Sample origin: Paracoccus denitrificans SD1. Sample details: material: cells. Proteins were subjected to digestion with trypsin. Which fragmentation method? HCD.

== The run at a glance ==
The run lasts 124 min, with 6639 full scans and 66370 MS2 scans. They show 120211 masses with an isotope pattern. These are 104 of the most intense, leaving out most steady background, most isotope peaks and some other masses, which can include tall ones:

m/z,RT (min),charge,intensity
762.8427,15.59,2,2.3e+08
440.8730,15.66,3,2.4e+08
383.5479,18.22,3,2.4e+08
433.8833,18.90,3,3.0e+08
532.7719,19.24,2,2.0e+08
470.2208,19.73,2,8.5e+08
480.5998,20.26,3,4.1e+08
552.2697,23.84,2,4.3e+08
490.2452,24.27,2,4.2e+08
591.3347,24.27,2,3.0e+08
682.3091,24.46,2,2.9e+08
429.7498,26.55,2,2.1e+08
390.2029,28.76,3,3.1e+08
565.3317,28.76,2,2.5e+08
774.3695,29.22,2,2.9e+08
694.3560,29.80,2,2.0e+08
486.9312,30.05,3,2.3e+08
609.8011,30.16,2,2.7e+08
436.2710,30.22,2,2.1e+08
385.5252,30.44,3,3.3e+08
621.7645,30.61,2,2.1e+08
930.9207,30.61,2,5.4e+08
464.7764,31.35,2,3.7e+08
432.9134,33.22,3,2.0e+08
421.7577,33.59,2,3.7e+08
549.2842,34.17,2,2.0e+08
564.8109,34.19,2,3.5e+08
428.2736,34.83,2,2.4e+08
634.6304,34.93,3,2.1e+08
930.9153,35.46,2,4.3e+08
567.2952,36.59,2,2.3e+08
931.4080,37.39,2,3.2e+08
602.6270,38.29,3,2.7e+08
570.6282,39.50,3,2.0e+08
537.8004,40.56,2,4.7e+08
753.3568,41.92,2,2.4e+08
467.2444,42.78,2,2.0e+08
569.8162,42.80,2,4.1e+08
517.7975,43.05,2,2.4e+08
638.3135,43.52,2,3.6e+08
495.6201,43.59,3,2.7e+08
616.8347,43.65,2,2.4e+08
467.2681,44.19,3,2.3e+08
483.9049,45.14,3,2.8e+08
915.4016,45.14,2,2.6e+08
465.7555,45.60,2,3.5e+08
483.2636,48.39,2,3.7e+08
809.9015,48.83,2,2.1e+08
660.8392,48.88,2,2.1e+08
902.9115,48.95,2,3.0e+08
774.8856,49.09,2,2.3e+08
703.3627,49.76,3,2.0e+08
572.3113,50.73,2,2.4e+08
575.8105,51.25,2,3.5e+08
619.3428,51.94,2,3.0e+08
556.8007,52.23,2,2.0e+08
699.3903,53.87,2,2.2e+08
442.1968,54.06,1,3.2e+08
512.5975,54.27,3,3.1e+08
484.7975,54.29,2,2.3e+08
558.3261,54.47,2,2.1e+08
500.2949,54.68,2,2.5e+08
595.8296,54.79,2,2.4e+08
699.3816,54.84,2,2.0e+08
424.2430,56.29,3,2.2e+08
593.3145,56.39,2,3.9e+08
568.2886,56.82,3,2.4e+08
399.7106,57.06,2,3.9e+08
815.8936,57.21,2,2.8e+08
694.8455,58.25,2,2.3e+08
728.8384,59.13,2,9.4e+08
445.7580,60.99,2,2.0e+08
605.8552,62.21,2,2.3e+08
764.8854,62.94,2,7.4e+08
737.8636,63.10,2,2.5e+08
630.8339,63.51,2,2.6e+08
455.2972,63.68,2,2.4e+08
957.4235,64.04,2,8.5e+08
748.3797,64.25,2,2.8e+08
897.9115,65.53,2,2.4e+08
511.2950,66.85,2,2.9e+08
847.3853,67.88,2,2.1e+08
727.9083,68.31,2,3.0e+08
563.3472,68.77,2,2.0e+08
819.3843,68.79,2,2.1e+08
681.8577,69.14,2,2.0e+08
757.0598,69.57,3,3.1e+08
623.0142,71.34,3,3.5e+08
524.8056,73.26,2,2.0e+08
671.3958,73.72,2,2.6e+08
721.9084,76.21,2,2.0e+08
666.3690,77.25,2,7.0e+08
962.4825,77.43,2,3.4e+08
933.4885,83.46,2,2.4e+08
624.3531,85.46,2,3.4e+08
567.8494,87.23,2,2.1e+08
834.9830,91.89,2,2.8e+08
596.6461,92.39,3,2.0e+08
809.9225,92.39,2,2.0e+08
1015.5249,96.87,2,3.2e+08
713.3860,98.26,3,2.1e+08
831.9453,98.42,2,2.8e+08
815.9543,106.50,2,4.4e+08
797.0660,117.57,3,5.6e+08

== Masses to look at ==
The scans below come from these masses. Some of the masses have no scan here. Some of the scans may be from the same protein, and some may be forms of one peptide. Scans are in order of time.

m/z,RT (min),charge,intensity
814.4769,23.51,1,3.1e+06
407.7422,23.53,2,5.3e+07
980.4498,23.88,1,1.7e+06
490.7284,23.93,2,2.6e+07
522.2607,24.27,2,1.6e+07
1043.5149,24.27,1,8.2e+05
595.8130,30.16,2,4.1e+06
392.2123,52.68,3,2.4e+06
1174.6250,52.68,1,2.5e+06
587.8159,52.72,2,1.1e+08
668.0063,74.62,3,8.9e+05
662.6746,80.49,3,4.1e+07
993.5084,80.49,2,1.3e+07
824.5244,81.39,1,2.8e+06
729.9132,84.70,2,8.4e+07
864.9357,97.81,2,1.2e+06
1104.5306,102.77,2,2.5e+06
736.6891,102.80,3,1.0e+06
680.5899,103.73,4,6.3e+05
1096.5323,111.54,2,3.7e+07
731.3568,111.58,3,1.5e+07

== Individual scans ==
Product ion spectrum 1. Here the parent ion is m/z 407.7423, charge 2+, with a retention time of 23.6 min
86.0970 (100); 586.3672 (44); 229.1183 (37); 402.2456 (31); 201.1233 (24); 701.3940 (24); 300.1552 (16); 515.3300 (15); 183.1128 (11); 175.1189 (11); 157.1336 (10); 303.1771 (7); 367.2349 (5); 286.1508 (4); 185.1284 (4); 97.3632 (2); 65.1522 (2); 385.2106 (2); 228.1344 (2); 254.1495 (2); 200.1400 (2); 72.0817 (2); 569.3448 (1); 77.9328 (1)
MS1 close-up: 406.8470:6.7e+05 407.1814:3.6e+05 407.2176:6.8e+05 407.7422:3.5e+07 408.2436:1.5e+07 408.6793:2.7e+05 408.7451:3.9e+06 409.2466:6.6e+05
Likeliest peptide: LDAIVQR (prob. 0.98)
Source protein: Malate dehydrogenase (mdh, A1AZH9)
Annotated peaks:
| m/z | ion |
|---|---|
| 86.0970 | imm. L/I |
| 586.3672 | y5 |
| 229.1183 | b2 |
| 402.2456 | y3 |
| 201.1233 | a2 |
| 701.3940 | y6 |
| 300.1552 | b3 |
| 515.3300 | y4 |
| 175.1189 | y1 |
| 157.1336 | int. AI-CO |
| 303.1771 | y2 |
| 286.1508 | y2-NH3 |
| 185.1284 | int. AI |
| 228.1344 | int. VQ |
| 200.1400 | int. VQ-CO |
| 72.0817 | imm. V |
| 569.3448 | y5-NH3 |

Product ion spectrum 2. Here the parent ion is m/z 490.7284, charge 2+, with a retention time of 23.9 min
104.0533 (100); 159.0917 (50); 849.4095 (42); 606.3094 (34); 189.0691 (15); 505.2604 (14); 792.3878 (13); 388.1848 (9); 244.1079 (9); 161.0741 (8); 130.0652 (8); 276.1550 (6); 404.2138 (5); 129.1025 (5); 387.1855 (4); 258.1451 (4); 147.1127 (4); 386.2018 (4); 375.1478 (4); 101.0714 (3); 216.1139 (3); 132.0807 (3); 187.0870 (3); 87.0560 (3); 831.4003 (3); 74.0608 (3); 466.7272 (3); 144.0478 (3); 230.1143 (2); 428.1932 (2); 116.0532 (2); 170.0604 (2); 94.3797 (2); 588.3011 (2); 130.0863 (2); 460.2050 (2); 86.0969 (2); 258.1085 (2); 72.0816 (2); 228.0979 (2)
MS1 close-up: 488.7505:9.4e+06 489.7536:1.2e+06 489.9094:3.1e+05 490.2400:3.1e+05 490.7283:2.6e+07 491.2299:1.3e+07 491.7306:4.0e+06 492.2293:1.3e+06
Likeliest peptide: MGWTTQEK (prob. 0.99)
Source protein: Malate dehydrogenase (mdh, A1AZH9)
Annotated peaks:
| m/z | ion |
|---|---|
| 104.0533 | imm. M |
| 159.0917 | imm. W |
| 849.4095 | y7 |
| 606.3094 | y5 |
| 189.0691 | b2 |
| 505.2604 | y4 |
| 792.3878 | y6 |
| 388.1848 | y6-NH3 2+ |
| 244.1079 | int. GW |
| 161.0741 | a2 |
| 276.1550 | y2 |
| 404.2138 | y3 |
| 129.1025 | y1-H2O |
| 387.1855 | y3-NH3 |
| 258.1451 | y2-H2O |
| 147.1127 | y1 |
| 386.2018 | y3-H2O |
| 375.1478 | b3 |
| 101.0714 | imm. Q |
| 216.1139 | int. GW-CO |
| 831.4003 | y7-H2O |
| 74.0608 | imm. T |
| 230.1143 | int. TQ |
| 588.3011 | y5-H2O |
| 130.0863 | y1-NH3 |
| 460.2050 | int. TTQE |
| 258.1085 | int. QE |

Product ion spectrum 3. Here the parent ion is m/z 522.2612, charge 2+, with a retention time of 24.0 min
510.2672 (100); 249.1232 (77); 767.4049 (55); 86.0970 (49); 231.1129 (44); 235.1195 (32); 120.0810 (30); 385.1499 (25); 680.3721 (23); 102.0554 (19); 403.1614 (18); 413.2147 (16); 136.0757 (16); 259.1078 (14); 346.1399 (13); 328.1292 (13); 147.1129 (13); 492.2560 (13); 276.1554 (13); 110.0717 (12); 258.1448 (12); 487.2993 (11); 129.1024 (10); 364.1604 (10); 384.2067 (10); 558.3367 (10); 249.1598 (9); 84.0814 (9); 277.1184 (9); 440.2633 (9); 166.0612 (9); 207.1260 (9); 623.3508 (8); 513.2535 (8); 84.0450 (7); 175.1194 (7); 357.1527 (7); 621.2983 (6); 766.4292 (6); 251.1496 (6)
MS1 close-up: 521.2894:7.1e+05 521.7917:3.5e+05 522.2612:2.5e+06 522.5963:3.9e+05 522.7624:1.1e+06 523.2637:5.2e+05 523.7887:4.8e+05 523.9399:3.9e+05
Likeliest peptide: EFSGLPHEK (prob. 0.99)
Source protein: Malate dehydrogenase (mdh, A1AZH9)
Annotated peaks:
| m/z | ion |
|---|---|
| 510.2672 | y4 |
| 249.1232 | a2 |
| 767.4049 | y7 |
| 86.0970 | imm. L/I |
| 235.1195 | int. PH |
| 120.0810 | imm. F |
| 680.3721 | y6 |
| 102.0554 | a1 |
| 403.1614 | b4-H2O |
| 413.2147 | y3 |
| 259.1078 | b2-H2O |
| 346.1399 | b3-H2O |
| 147.1129 | y1 |
| 492.2560 | y4-H2O |
| 276.1554 | y2 |
| 110.0717 | imm. H |
| 258.1448 | y2-H2O |
| 129.1024 | y1-H2O |
| 364.1604 | int. PHE |
| 384.2067 | y7 2+ |
| 84.0814 | imm. K-NH3 |
| 277.1184 | b2 |
| 207.1260 | int. PH-CO |
| 623.3508 | y5 |
| 513.2535 | parent-H2O 2+ |
| 84.0450 | imm. E-H2O |

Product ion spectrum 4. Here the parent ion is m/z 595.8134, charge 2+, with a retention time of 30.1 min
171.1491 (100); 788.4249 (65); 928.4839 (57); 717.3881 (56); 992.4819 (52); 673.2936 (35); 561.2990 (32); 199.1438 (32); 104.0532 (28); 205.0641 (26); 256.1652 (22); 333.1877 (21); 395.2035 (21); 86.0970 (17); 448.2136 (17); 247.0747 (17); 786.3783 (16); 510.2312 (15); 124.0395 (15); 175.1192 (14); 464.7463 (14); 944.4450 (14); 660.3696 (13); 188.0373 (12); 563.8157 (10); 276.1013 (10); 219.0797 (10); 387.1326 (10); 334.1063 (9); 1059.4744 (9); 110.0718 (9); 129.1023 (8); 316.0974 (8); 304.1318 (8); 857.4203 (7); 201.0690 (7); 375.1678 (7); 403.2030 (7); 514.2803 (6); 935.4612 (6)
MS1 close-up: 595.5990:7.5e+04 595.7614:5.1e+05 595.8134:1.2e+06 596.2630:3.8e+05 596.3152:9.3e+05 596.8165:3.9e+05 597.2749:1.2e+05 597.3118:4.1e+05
Likeliest peptide: VVGM[+15.9949]AGVLDSAR (prob. 0.99)
Source protein: Malate dehydrogenase (mdh, A1AZH9)
Annotated peaks:
| m/z | ion |
|---|---|
| 171.1491 | a2 |
| 788.4249 | y8 |
| 928.4839 | y10-CH4SO |
| 717.3881 | y7 |
| 992.4819 | y10 |
| 561.2990 | y5 |
| 199.1438 | b2 |
| 104.0532 | imm. M |
| 205.0641 | int. GM[+15.9949] |
| 256.1652 | b3 |
| 333.1877 | y3 |
| 86.0970 | imm. L/I |
| 448.2136 | y4 |
| 175.1192 | y1 |
| 660.3696 | y6 |
| 563.8157 | parent-CH4SO 2+ |
| 276.1013 | int. GM[+15.9949]A |
| 219.0797 | int. M[+15.9949]A |
| 304.1318 | int. VGM[+15.9949] |
| 375.1678 | int. VGM[+15.9949]A |
| 403.2030 | b4 |
| 935.4612 | y9 |

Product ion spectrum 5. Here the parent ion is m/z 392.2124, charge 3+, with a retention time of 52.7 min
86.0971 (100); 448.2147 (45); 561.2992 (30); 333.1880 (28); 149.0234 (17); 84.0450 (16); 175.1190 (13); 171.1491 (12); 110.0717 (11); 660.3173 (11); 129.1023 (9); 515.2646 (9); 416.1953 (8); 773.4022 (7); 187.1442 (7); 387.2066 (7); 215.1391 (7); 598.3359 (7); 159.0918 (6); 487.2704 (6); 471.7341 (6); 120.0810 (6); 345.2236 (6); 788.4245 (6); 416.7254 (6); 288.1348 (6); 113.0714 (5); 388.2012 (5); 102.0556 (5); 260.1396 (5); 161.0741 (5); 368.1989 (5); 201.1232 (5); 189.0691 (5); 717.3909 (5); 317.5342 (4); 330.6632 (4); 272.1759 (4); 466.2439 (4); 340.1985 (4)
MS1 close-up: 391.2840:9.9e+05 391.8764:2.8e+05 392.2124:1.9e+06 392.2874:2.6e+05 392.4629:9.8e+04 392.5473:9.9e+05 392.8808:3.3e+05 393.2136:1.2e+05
Compared with scan 4, this peptide measures about 16.00 Da lighter. Recurring here: scan 4's y1, y3, y4, y5, y7 and y8. Moved by the same mass: that scan's b4 to 387.2066.
Likeliest peptide: VVGMAGVLDSAR (prob. 0.99)
Source protein: Malate dehydrogenase (mdh, A1AZH9)
Annotated peaks:
| m/z | ion |
|---|---|
| 86.0971 | imm. L/I |
| 448.2147 | y4 |
| 561.2992 | y5 |
| 333.1880 | y3 |
| 175.1190 | y1 |
| 171.1491 | a2 |
| 515.2646 | b6 |
| 387.2066 | b4 |
| 487.2704 | a6 |
| 788.4245 | y8 |
| 161.0741 | int. GM-CO |
| 189.0691 | int. GM |
| 717.3909 | y7 |

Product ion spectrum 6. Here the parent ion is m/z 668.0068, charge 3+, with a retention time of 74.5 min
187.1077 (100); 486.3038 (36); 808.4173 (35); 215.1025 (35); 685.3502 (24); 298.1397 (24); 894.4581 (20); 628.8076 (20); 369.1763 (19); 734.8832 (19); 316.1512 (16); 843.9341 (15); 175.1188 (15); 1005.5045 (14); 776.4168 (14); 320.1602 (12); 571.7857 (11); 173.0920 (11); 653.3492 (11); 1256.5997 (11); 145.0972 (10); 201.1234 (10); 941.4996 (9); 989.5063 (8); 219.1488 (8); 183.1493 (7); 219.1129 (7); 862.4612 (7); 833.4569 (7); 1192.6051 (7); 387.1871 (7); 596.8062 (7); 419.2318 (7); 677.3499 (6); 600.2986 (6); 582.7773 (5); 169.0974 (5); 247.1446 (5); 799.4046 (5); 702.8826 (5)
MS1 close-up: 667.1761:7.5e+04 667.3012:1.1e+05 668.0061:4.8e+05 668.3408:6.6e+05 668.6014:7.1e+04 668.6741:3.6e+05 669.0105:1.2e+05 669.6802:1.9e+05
Likeliest peptide: DVTAFVLGGHGDTM[+15.9949]VPLTR (prob. 0.99)
Source protein: Malate dehydrogenase (mdh, A1AZH9)
Annotated peaks:
| m/z | ion |
|---|---|
| 187.1077 | a2 |
| 486.3038 | y4 |
| 808.4173 | y15 2+ |
| 215.1025 | b2 |
| 685.3502 | y13 2+ |
| 298.1397 | b3-H2O |
| 894.4581 | y17 2+ |
| 628.8076 | y12 2+ |
| 369.1763 | b4-H2O |
| 734.8832 | y14 2+ |
| 316.1512 | b3 |
| 843.9341 | y16 2+ |
| 175.1188 | y1 |
| 1005.5045 | y9 |
| 776.4168 | y15-CH4SO 2+ |
| 320.1602 | int. TAF |
| 571.7857 | y10 2+ |
| 173.0920 | int. TA |
| 653.3492 | y13-CH4SO 2+ |
| 1256.5997 | y12 |
| 145.0972 | int. TA-CO |
| 201.1234 | int. VT |
| 941.4996 | y9-CH4SO |
| 219.1488 | int. FV-CO |
| 219.1129 | int. AF |
| 862.4612 | y17-CH4SO 2+ |
| 833.4569 | y7 |
| 1192.6051 | y12-CH4SO |
| 387.1871 | b4 |
| 596.8062 | y12-CH4SO 2+ |
| 419.2318 | int. VTAF |
| 600.2986 | y11 2+ |
| 247.1446 | int. FV |
| 799.4046 | y15-H2O 2+ |
| 702.8826 | y14-CH4SO 2+ |

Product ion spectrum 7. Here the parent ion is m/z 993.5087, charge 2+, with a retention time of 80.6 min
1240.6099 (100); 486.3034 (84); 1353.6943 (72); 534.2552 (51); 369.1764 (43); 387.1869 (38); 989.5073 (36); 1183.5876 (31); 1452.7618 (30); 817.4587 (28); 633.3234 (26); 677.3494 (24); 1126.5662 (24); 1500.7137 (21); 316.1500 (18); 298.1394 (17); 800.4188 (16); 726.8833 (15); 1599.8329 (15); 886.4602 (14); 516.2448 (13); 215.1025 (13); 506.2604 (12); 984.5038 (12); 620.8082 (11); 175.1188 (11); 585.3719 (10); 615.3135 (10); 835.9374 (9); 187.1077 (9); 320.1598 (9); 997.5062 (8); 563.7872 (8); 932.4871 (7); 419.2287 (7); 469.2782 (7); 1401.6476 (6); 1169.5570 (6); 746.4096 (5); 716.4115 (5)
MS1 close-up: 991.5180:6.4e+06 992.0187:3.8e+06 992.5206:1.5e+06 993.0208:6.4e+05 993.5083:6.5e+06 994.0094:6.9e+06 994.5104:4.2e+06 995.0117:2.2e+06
Compared with scan 6, the neutral mass is about 16.00 Da lighter. Shared peaks include scan 6's b2, b3, b4, y1 and y4. Shifted by that mass, divided by the ion's charge: scan 6's y7 to 817.4587, y9 to 989.5073, y10 2+ to 563.7872, y12 to 1240.6099, y12 2+ to 620.8082.
Likeliest peptide: DVTAFVLGGHGDTMVPLTR (prob. 0.99)
Source protein: Malate dehydrogenase (mdh, A1AZH9)
Annotated peaks:
| m/z | ion |
|---|---|
| 1240.6099 | y12 |
| 486.3034 | y4 |
| 1353.6943 | y13 |
| 534.2552 | b5 |
| 369.1764 | b4-H2O |
| 387.1869 | b4 |
| 989.5073 | y9 |
| 1183.5876 | y11 |
| 1452.7618 | y14 |
| 817.4587 | y7 |
| 633.3234 | b6 |
| 677.3494 | y13 2+ |
| 1126.5662 | y10 |
| 1500.7137 | b15 |
| 316.1500 | b3 |
| 298.1394 | b3-H2O |
| 800.4188 | y15 2+ |
| 726.8833 | y14 2+ |
| 1599.8329 | y15 |
| 886.4602 | y17 2+ |
| 516.2448 | b5-H2O |
| 215.1025 | b2 |
| 506.2604 | a5 |
| 984.5038 | parent-H2O 2+ |
| 620.8082 | y12 2+ |
| 175.1188 | y1 |
| 585.3719 | y5 |
| 615.3135 | b6-H2O |
| 835.9374 | y16 2+ |
| 187.1077 | a2 |
| 320.1598 | int. TAF |
| 997.5062 | b10 |
| 563.7872 | y10 2+ |
| 932.4871 | y8 |
| 419.2287 | int. VTAF |
| 469.2782 | y4-NH3 |
| 1401.6476 | b14 |
| 1169.5570 | b12 |
| 746.4096 | b7 |
| 716.4115 | y6 |

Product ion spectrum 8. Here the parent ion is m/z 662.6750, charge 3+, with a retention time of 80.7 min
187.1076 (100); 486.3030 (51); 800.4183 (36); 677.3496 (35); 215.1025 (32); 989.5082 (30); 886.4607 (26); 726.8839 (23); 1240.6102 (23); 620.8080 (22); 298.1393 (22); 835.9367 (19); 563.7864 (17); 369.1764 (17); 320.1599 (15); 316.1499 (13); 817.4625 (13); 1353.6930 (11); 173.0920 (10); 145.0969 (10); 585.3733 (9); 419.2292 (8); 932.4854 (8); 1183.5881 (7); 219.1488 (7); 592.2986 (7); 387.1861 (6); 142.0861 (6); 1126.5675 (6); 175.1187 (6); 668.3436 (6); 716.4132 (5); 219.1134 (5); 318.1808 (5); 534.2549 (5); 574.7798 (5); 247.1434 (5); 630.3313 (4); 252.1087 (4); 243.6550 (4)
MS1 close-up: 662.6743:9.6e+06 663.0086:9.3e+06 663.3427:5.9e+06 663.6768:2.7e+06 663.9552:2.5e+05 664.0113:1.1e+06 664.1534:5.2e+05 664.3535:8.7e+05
The same neutral mass as scan 7, in a different charge state and at about the same time. Recurring here: scan 7's y12, y12 2+, y13, y13 2+, y14 2+, y15 2+, y16 2+ and y17 2+.
Likeliest peptide: DVTAFVLGGHGDTMVPLTR (prob. 0.99)
Source protein: Malate dehydrogenase (mdh, A1AZH9)
Annotated peaks:
| m/z | ion |
|---|---|
| 187.1076 | a2 |
| 486.3030 | y4 |
| 800.4183 | y15 2+ |
| 677.3496 | y13 2+ |
| 215.1025 | b2 |
| 989.5082 | y9 |
| 886.4607 | y17 2+ |
| 726.8839 | y14 2+ |
| 1240.6102 | y12 |
| 620.8080 | y12 2+ |
| 298.1393 | b3-H2O |
| 835.9367 | y16 2+ |
| 563.7864 | y10 2+ |
| 369.1764 | b4-H2O |
| 320.1599 | int. TAF |
| 316.1499 | b3 |
| 817.4625 | y7 |
| 1353.6930 | y13 |
| 173.0920 | int. TA |
| 145.0969 | int. TA-CO |
| 585.3733 | y5 |
| 419.2292 | int. VTAF |
| 932.4854 | y8 |
| 1183.5881 | y11 |
| 219.1488 | int. FV-CO |
| 592.2986 | y11 2+ |
| 387.1861 | b4 |
| 1126.5675 | y10 |
| 175.1187 | y1 |
| 668.3436 | y13-H2O 2+ |
| 716.4132 | y6 |
| 219.1134 | int. AF |
| 318.1808 | int. AFV |
| 534.2549 | b5 |
| 247.1434 | int. FV |
| 252.1087 | int. GGH |
| 243.6550 | y4 2+ |

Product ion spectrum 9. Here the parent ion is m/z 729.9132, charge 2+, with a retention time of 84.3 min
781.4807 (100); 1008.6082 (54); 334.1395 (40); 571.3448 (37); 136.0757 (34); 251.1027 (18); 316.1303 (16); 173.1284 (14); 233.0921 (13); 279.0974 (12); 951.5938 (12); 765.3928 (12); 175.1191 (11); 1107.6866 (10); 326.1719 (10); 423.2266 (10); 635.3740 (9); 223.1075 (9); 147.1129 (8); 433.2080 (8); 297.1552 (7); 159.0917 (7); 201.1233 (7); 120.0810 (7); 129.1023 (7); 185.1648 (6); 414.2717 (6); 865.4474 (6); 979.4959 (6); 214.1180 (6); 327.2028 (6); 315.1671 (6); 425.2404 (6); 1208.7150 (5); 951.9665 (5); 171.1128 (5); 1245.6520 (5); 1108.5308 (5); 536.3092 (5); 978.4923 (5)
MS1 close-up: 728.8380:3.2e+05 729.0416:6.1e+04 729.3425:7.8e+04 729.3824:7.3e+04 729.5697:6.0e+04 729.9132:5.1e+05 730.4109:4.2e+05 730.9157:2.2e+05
Likeliest peptide: YSTVGGIPLPDLVK (prob. 0.99)
Source protein: Malate dehydrogenase (mdh, A1AZH9)
Annotated peaks:
| m/z | ion |
|---|---|
| 781.4807 | y7 |
| 1008.6082 | y10 |
| 334.1395 | b3-H2O |
| 571.3448 | y5 |
| 136.0757 | imm. Y |
| 251.1027 | b2 |
| 173.1284 | int. TV-CO |
| 233.0921 | b2-H2O |
| 951.5938 | y9 |
| 1107.6866 | y11 |
| 326.1719 | int. LPD |
| 423.2266 | int. PLPD |
| 635.3740 | int. PLPDLV |
| 223.1075 | a2 |
| 147.1129 | y1 |
| 433.2080 | b4-H2O |
| 201.1233 | int. TV |
| 129.1023 | y1-H2O |
| 214.1180 | int. VGG |
| 327.2028 | int. VGGI |
| 315.1671 | int. TVGG |
| 425.2404 | int. PDLV |
| 1208.7150 | y12 |
| 171.1128 | int. GI |
| 536.3092 | int. PLPDL |

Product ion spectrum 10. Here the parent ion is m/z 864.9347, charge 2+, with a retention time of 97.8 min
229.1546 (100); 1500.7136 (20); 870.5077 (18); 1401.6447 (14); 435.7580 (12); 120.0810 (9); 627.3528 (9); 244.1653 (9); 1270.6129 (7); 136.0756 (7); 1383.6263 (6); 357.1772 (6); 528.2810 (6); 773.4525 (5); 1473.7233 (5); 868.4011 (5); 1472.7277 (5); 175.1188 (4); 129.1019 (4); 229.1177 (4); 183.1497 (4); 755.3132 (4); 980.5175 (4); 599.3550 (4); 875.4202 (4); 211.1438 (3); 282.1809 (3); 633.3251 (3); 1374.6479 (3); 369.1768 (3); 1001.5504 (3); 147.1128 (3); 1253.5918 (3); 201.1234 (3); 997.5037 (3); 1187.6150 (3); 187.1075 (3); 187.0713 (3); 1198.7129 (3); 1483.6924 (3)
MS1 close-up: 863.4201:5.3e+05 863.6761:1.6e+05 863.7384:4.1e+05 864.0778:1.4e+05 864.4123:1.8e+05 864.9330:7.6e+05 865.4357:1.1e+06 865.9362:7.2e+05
Compared with scan 7, the neutral mass is about 257.15 Da lighter. The peaks in common include that scan's b6, b10, b14 and b15. Shifted by that mass: that scan's y4 to 229.1546 (y2 here).
Likeliest peptide: DVTAFVLGGHGDTMVPL (prob. 0.90)
Source protein: Malate dehydrogenase (mdh, A1AZH9)
Annotated peaks:
| m/z | ion |
|---|---|
| 229.1546 | y2 |
| 1500.7136 | b15 |
| 1401.6447 | b14 |
| 120.0810 | imm. F |
| 1270.6129 | b13 |
| 1383.6263 | b14-H2O |
| 1473.7233 | a15 13C |
| 1472.7277 | a15 |
| 211.1438 | y2-H2O |
| 633.3251 | b6 |
| 369.1768 | b4-H2O |
| 201.1234 | int. VT |
| 997.5037 | b10 |
| 187.1075 | a2 |

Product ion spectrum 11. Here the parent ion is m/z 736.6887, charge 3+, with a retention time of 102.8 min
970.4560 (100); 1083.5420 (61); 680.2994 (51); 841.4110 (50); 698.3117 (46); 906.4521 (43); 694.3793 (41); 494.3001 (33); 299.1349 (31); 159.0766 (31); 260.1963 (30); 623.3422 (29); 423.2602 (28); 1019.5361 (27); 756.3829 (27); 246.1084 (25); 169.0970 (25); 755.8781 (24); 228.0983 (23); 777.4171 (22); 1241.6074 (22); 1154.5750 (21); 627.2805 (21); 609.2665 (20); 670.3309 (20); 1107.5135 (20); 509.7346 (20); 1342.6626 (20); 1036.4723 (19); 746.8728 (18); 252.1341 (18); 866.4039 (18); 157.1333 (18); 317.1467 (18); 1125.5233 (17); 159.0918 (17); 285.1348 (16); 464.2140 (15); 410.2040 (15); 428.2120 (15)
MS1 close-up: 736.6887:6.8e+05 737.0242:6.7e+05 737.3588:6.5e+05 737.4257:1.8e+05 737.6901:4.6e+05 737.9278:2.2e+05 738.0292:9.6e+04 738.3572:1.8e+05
Likeliest peptide: TGSAFYAPATSAIEM[+15.9949]AEAYLK (prob. 0.99)
Source protein: Malate dehydrogenase (mdh, A1AZH9)
Annotated peaks:
| m/z | ion |
|---|---|
| 970.4560 | y8 |
| 1083.5420 | y9 |
| 680.2994 | b7-H2O |
| 841.4110 | y7 |
| 698.3117 | b7 |
| 906.4521 | y8-CH4SO |
| 694.3793 | y6 |
| 494.3001 | y4 |
| 299.1349 | b4-H2O |
| 159.0766 | b2 |
| 260.1963 | y2 |
| 623.3422 | y5 |
| 423.2602 | y3 |
| 1019.5361 | y9-CH4SO |
| 756.3829 | y14 2+ 13C |
| 246.1084 | b3 |
| 169.0970 | int. AP |
| 755.8781 | y14 2+ |
| 228.0983 | b3-H2O |
| 777.4171 | y7-CH4SO |
| 1241.6074 | y11 |
| 1154.5750 | y10 |
| 627.2805 | b6 |
| 609.2665 | b6-H2O |
| 1107.5135 | b12-H2O |
| 1342.6626 | y12 |
| 1036.4723 | b11-H2O |
| 746.8728 | y14-H2O 2+ |
| 866.4039 | b9 |
| 317.1467 | b4 |
| 1125.5233 | b12 |
| 464.2140 | b5 |
| 428.2120 | int. PATSA |

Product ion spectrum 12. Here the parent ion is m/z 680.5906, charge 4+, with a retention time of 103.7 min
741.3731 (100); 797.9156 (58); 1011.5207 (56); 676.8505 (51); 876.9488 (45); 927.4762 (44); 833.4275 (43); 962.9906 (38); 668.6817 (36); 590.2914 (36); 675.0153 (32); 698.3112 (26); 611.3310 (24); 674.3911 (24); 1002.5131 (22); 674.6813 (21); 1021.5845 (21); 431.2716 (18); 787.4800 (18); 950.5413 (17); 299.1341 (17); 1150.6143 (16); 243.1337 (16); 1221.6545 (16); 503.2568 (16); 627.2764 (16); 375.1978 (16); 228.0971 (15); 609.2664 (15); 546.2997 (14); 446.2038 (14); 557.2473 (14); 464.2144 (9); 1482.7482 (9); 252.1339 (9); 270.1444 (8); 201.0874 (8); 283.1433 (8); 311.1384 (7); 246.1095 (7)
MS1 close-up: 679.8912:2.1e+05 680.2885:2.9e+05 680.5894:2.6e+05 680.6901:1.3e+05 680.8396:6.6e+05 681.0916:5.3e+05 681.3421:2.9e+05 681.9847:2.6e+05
Against scan 11, the neutral mass is about 511.29 Da heavier. The peaks in common include scan 11's b3, b5, b6 and b7. Shifted by that mass, divided by the ion's charge: scan 11's y14 2+ to 1011.5207 (y18 2+ here).
Likeliest peptide: TGSAFYAPATSAIEMAEAYLKDQKR (prob. 0.99)
Source protein: Malate dehydrogenase (mdh, A1AZH9)
Annotated peaks:
| m/z | ion |
|---|---|
| 741.3731 | y12 2+ |
| 797.9156 | y13 2+ |
| 1011.5207 | y18 2+ |
| 676.8505 | y11 2+ |
| 876.9488 | y15 2+ |
| 927.4762 | y16 2+ |
| 833.4275 | y14 2+ |
| 962.9906 | y17 2+ |
| 675.0153 | y18 3+ 13C |
| 698.3112 | b7 |
| 611.3310 | y10 2+ |
| 674.3911 | y5 |
| 1002.5131 | y18-H2O 2+ |
| 674.6813 | y18 3+ |
| 1021.5845 | y8 |
| 431.2716 | y3 |
| 787.4800 | y6 |
| 950.5413 | y7 |
| 299.1341 | b4-H2O |
| 1150.6143 | y9 |
| 243.1337 | int. IE |
| 1221.6545 | y10 |
| 627.2764 | b6 |
| 228.0971 | b3-H2O |
| 609.2664 | b6-H2O |
| 546.2997 | y4 |
| 446.2038 | b5-H2O |
| 464.2144 | b5 |
| 252.1339 | int. PAT-H2O |
| 270.1444 | int. PAT |
| 201.0874 | int. AE |
| 283.1433 | int. FY-CO |
| 311.1384 | int. FY |
| 246.1095 | b3 |

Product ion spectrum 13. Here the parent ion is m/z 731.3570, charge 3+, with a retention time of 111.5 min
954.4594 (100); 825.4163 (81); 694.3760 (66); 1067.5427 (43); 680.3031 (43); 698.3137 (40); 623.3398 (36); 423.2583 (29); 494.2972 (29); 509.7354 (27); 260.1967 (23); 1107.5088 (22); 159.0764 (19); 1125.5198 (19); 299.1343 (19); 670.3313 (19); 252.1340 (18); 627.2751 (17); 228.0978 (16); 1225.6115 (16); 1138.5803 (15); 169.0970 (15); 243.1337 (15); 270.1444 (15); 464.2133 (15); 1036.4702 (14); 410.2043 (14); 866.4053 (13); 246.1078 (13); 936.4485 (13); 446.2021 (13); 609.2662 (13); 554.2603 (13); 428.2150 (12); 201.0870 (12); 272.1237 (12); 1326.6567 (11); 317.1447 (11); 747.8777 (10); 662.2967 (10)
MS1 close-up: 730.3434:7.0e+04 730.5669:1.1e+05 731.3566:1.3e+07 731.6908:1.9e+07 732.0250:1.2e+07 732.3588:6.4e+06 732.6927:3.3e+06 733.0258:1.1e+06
Compared with scan 11, this peptide measures about 16.00 Da lighter. Shared peaks include scan 11's b7, b9, b12, y2, y3, y4, y5 and y6. Shifted by that mass: that scan's y7 to 825.4163, y8 to 954.4594, y9 to 1067.5427, y10 to 1138.5803, y11 to 1225.6115.
Likeliest peptide: TGSAFYAPATSAIEMAEAYLK (prob. 0.99)
Source protein: Malate dehydrogenase (mdh, A1AZH9)
Annotated peaks:
| m/z | ion |
|---|---|
| 954.4594 | y8 |
| 825.4163 | y7 |
| 694.3760 | y6 |
| 1067.5427 | y9 |
| 680.3031 | b7-H2O |
| 698.3137 | b7 |
| 623.3398 | y5 |
| 423.2583 | y3 |
| 494.2972 | y4 |
| 260.1967 | y2 |
| 1107.5088 | b12-H2O |
| 159.0764 | b2 |
| 1125.5198 | b12 |
| 299.1343 | b4-H2O |
| 252.1340 | int. PAT-H2O |
| 627.2751 | b6 |
| 228.0978 | b3-H2O |
| 1225.6115 | y11 |
| 1138.5803 | y10 |
| 169.0970 | int. AP |
| 243.1337 | int. IE |
| 270.1444 | int. PAT |
| 464.2133 | b5 |
| 1036.4702 | b11-H2O |
| 866.4053 | b9 |
| 246.1078 | b3 |
| 936.4485 | y8-H2O |
| 446.2021 | b5-H2O |
| 609.2662 | b6-H2O |
| 428.2150 | int. PATSA |
| 201.0870 | int. AE |
| 272.1237 | int. AEA |
| 1326.6567 | y12 |
| 317.1447 | b4 |
| 747.8777 | y14 2+ |

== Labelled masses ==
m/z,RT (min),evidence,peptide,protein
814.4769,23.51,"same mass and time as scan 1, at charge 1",LDAIVQR,mdh
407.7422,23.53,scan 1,LDAIVQR,mdh
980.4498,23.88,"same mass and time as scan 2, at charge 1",MGWTTQEK,mdh
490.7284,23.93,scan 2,MGWTTQEK,mdh
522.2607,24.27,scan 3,EFSGLPHEK,mdh
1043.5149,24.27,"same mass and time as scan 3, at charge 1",EFSGLPHEK,mdh
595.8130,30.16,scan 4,VVGM[+15.9949]AGVLDSAR,mdh
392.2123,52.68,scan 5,VVGMAGVLDSAR,mdh
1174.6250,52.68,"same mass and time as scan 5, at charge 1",VVGMAGVLDSAR,mdh
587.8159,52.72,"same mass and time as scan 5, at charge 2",VVGMAGVLDSAR,mdh
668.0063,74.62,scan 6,DVTAFVLGGHGDTM[+15.9949]VPLTR,mdh
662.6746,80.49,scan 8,DVTAFVLGGHGDTMVPLTR,mdh
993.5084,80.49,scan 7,DVTAFVLGGHGDTMVPLTR,mdh
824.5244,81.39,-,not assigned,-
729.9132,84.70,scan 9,YSTVGGIPLPDLVK,mdh
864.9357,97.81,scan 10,DVTAFVLGGHGDTMVPL,mdh
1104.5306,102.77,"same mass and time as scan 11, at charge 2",TGSAFYAPATSAIEM[+15.9949]AEAYLK,mdh
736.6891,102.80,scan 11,TGSAFYAPATSAIEM[+15.9949]AEAYLK,mdh
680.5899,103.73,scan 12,TGSAFYAPATSAIEMAEAYLKDQKR,mdh
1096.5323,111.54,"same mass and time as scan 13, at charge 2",TGSAFYAPATSAIEMAEAYLK,mdh
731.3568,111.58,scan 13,TGSAFYAPATSAIEMAEAYLK,mdh

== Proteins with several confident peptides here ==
- Scans 1, 2, 3, 4, 5, 6, 7, 8, 9, 10, 11, 12 and 13: 9 peptides of Malate dehydrogenase (mdh, A1AZH9). These scans cover residues 132-152, 167-214 and 228-252 of its 320 residues.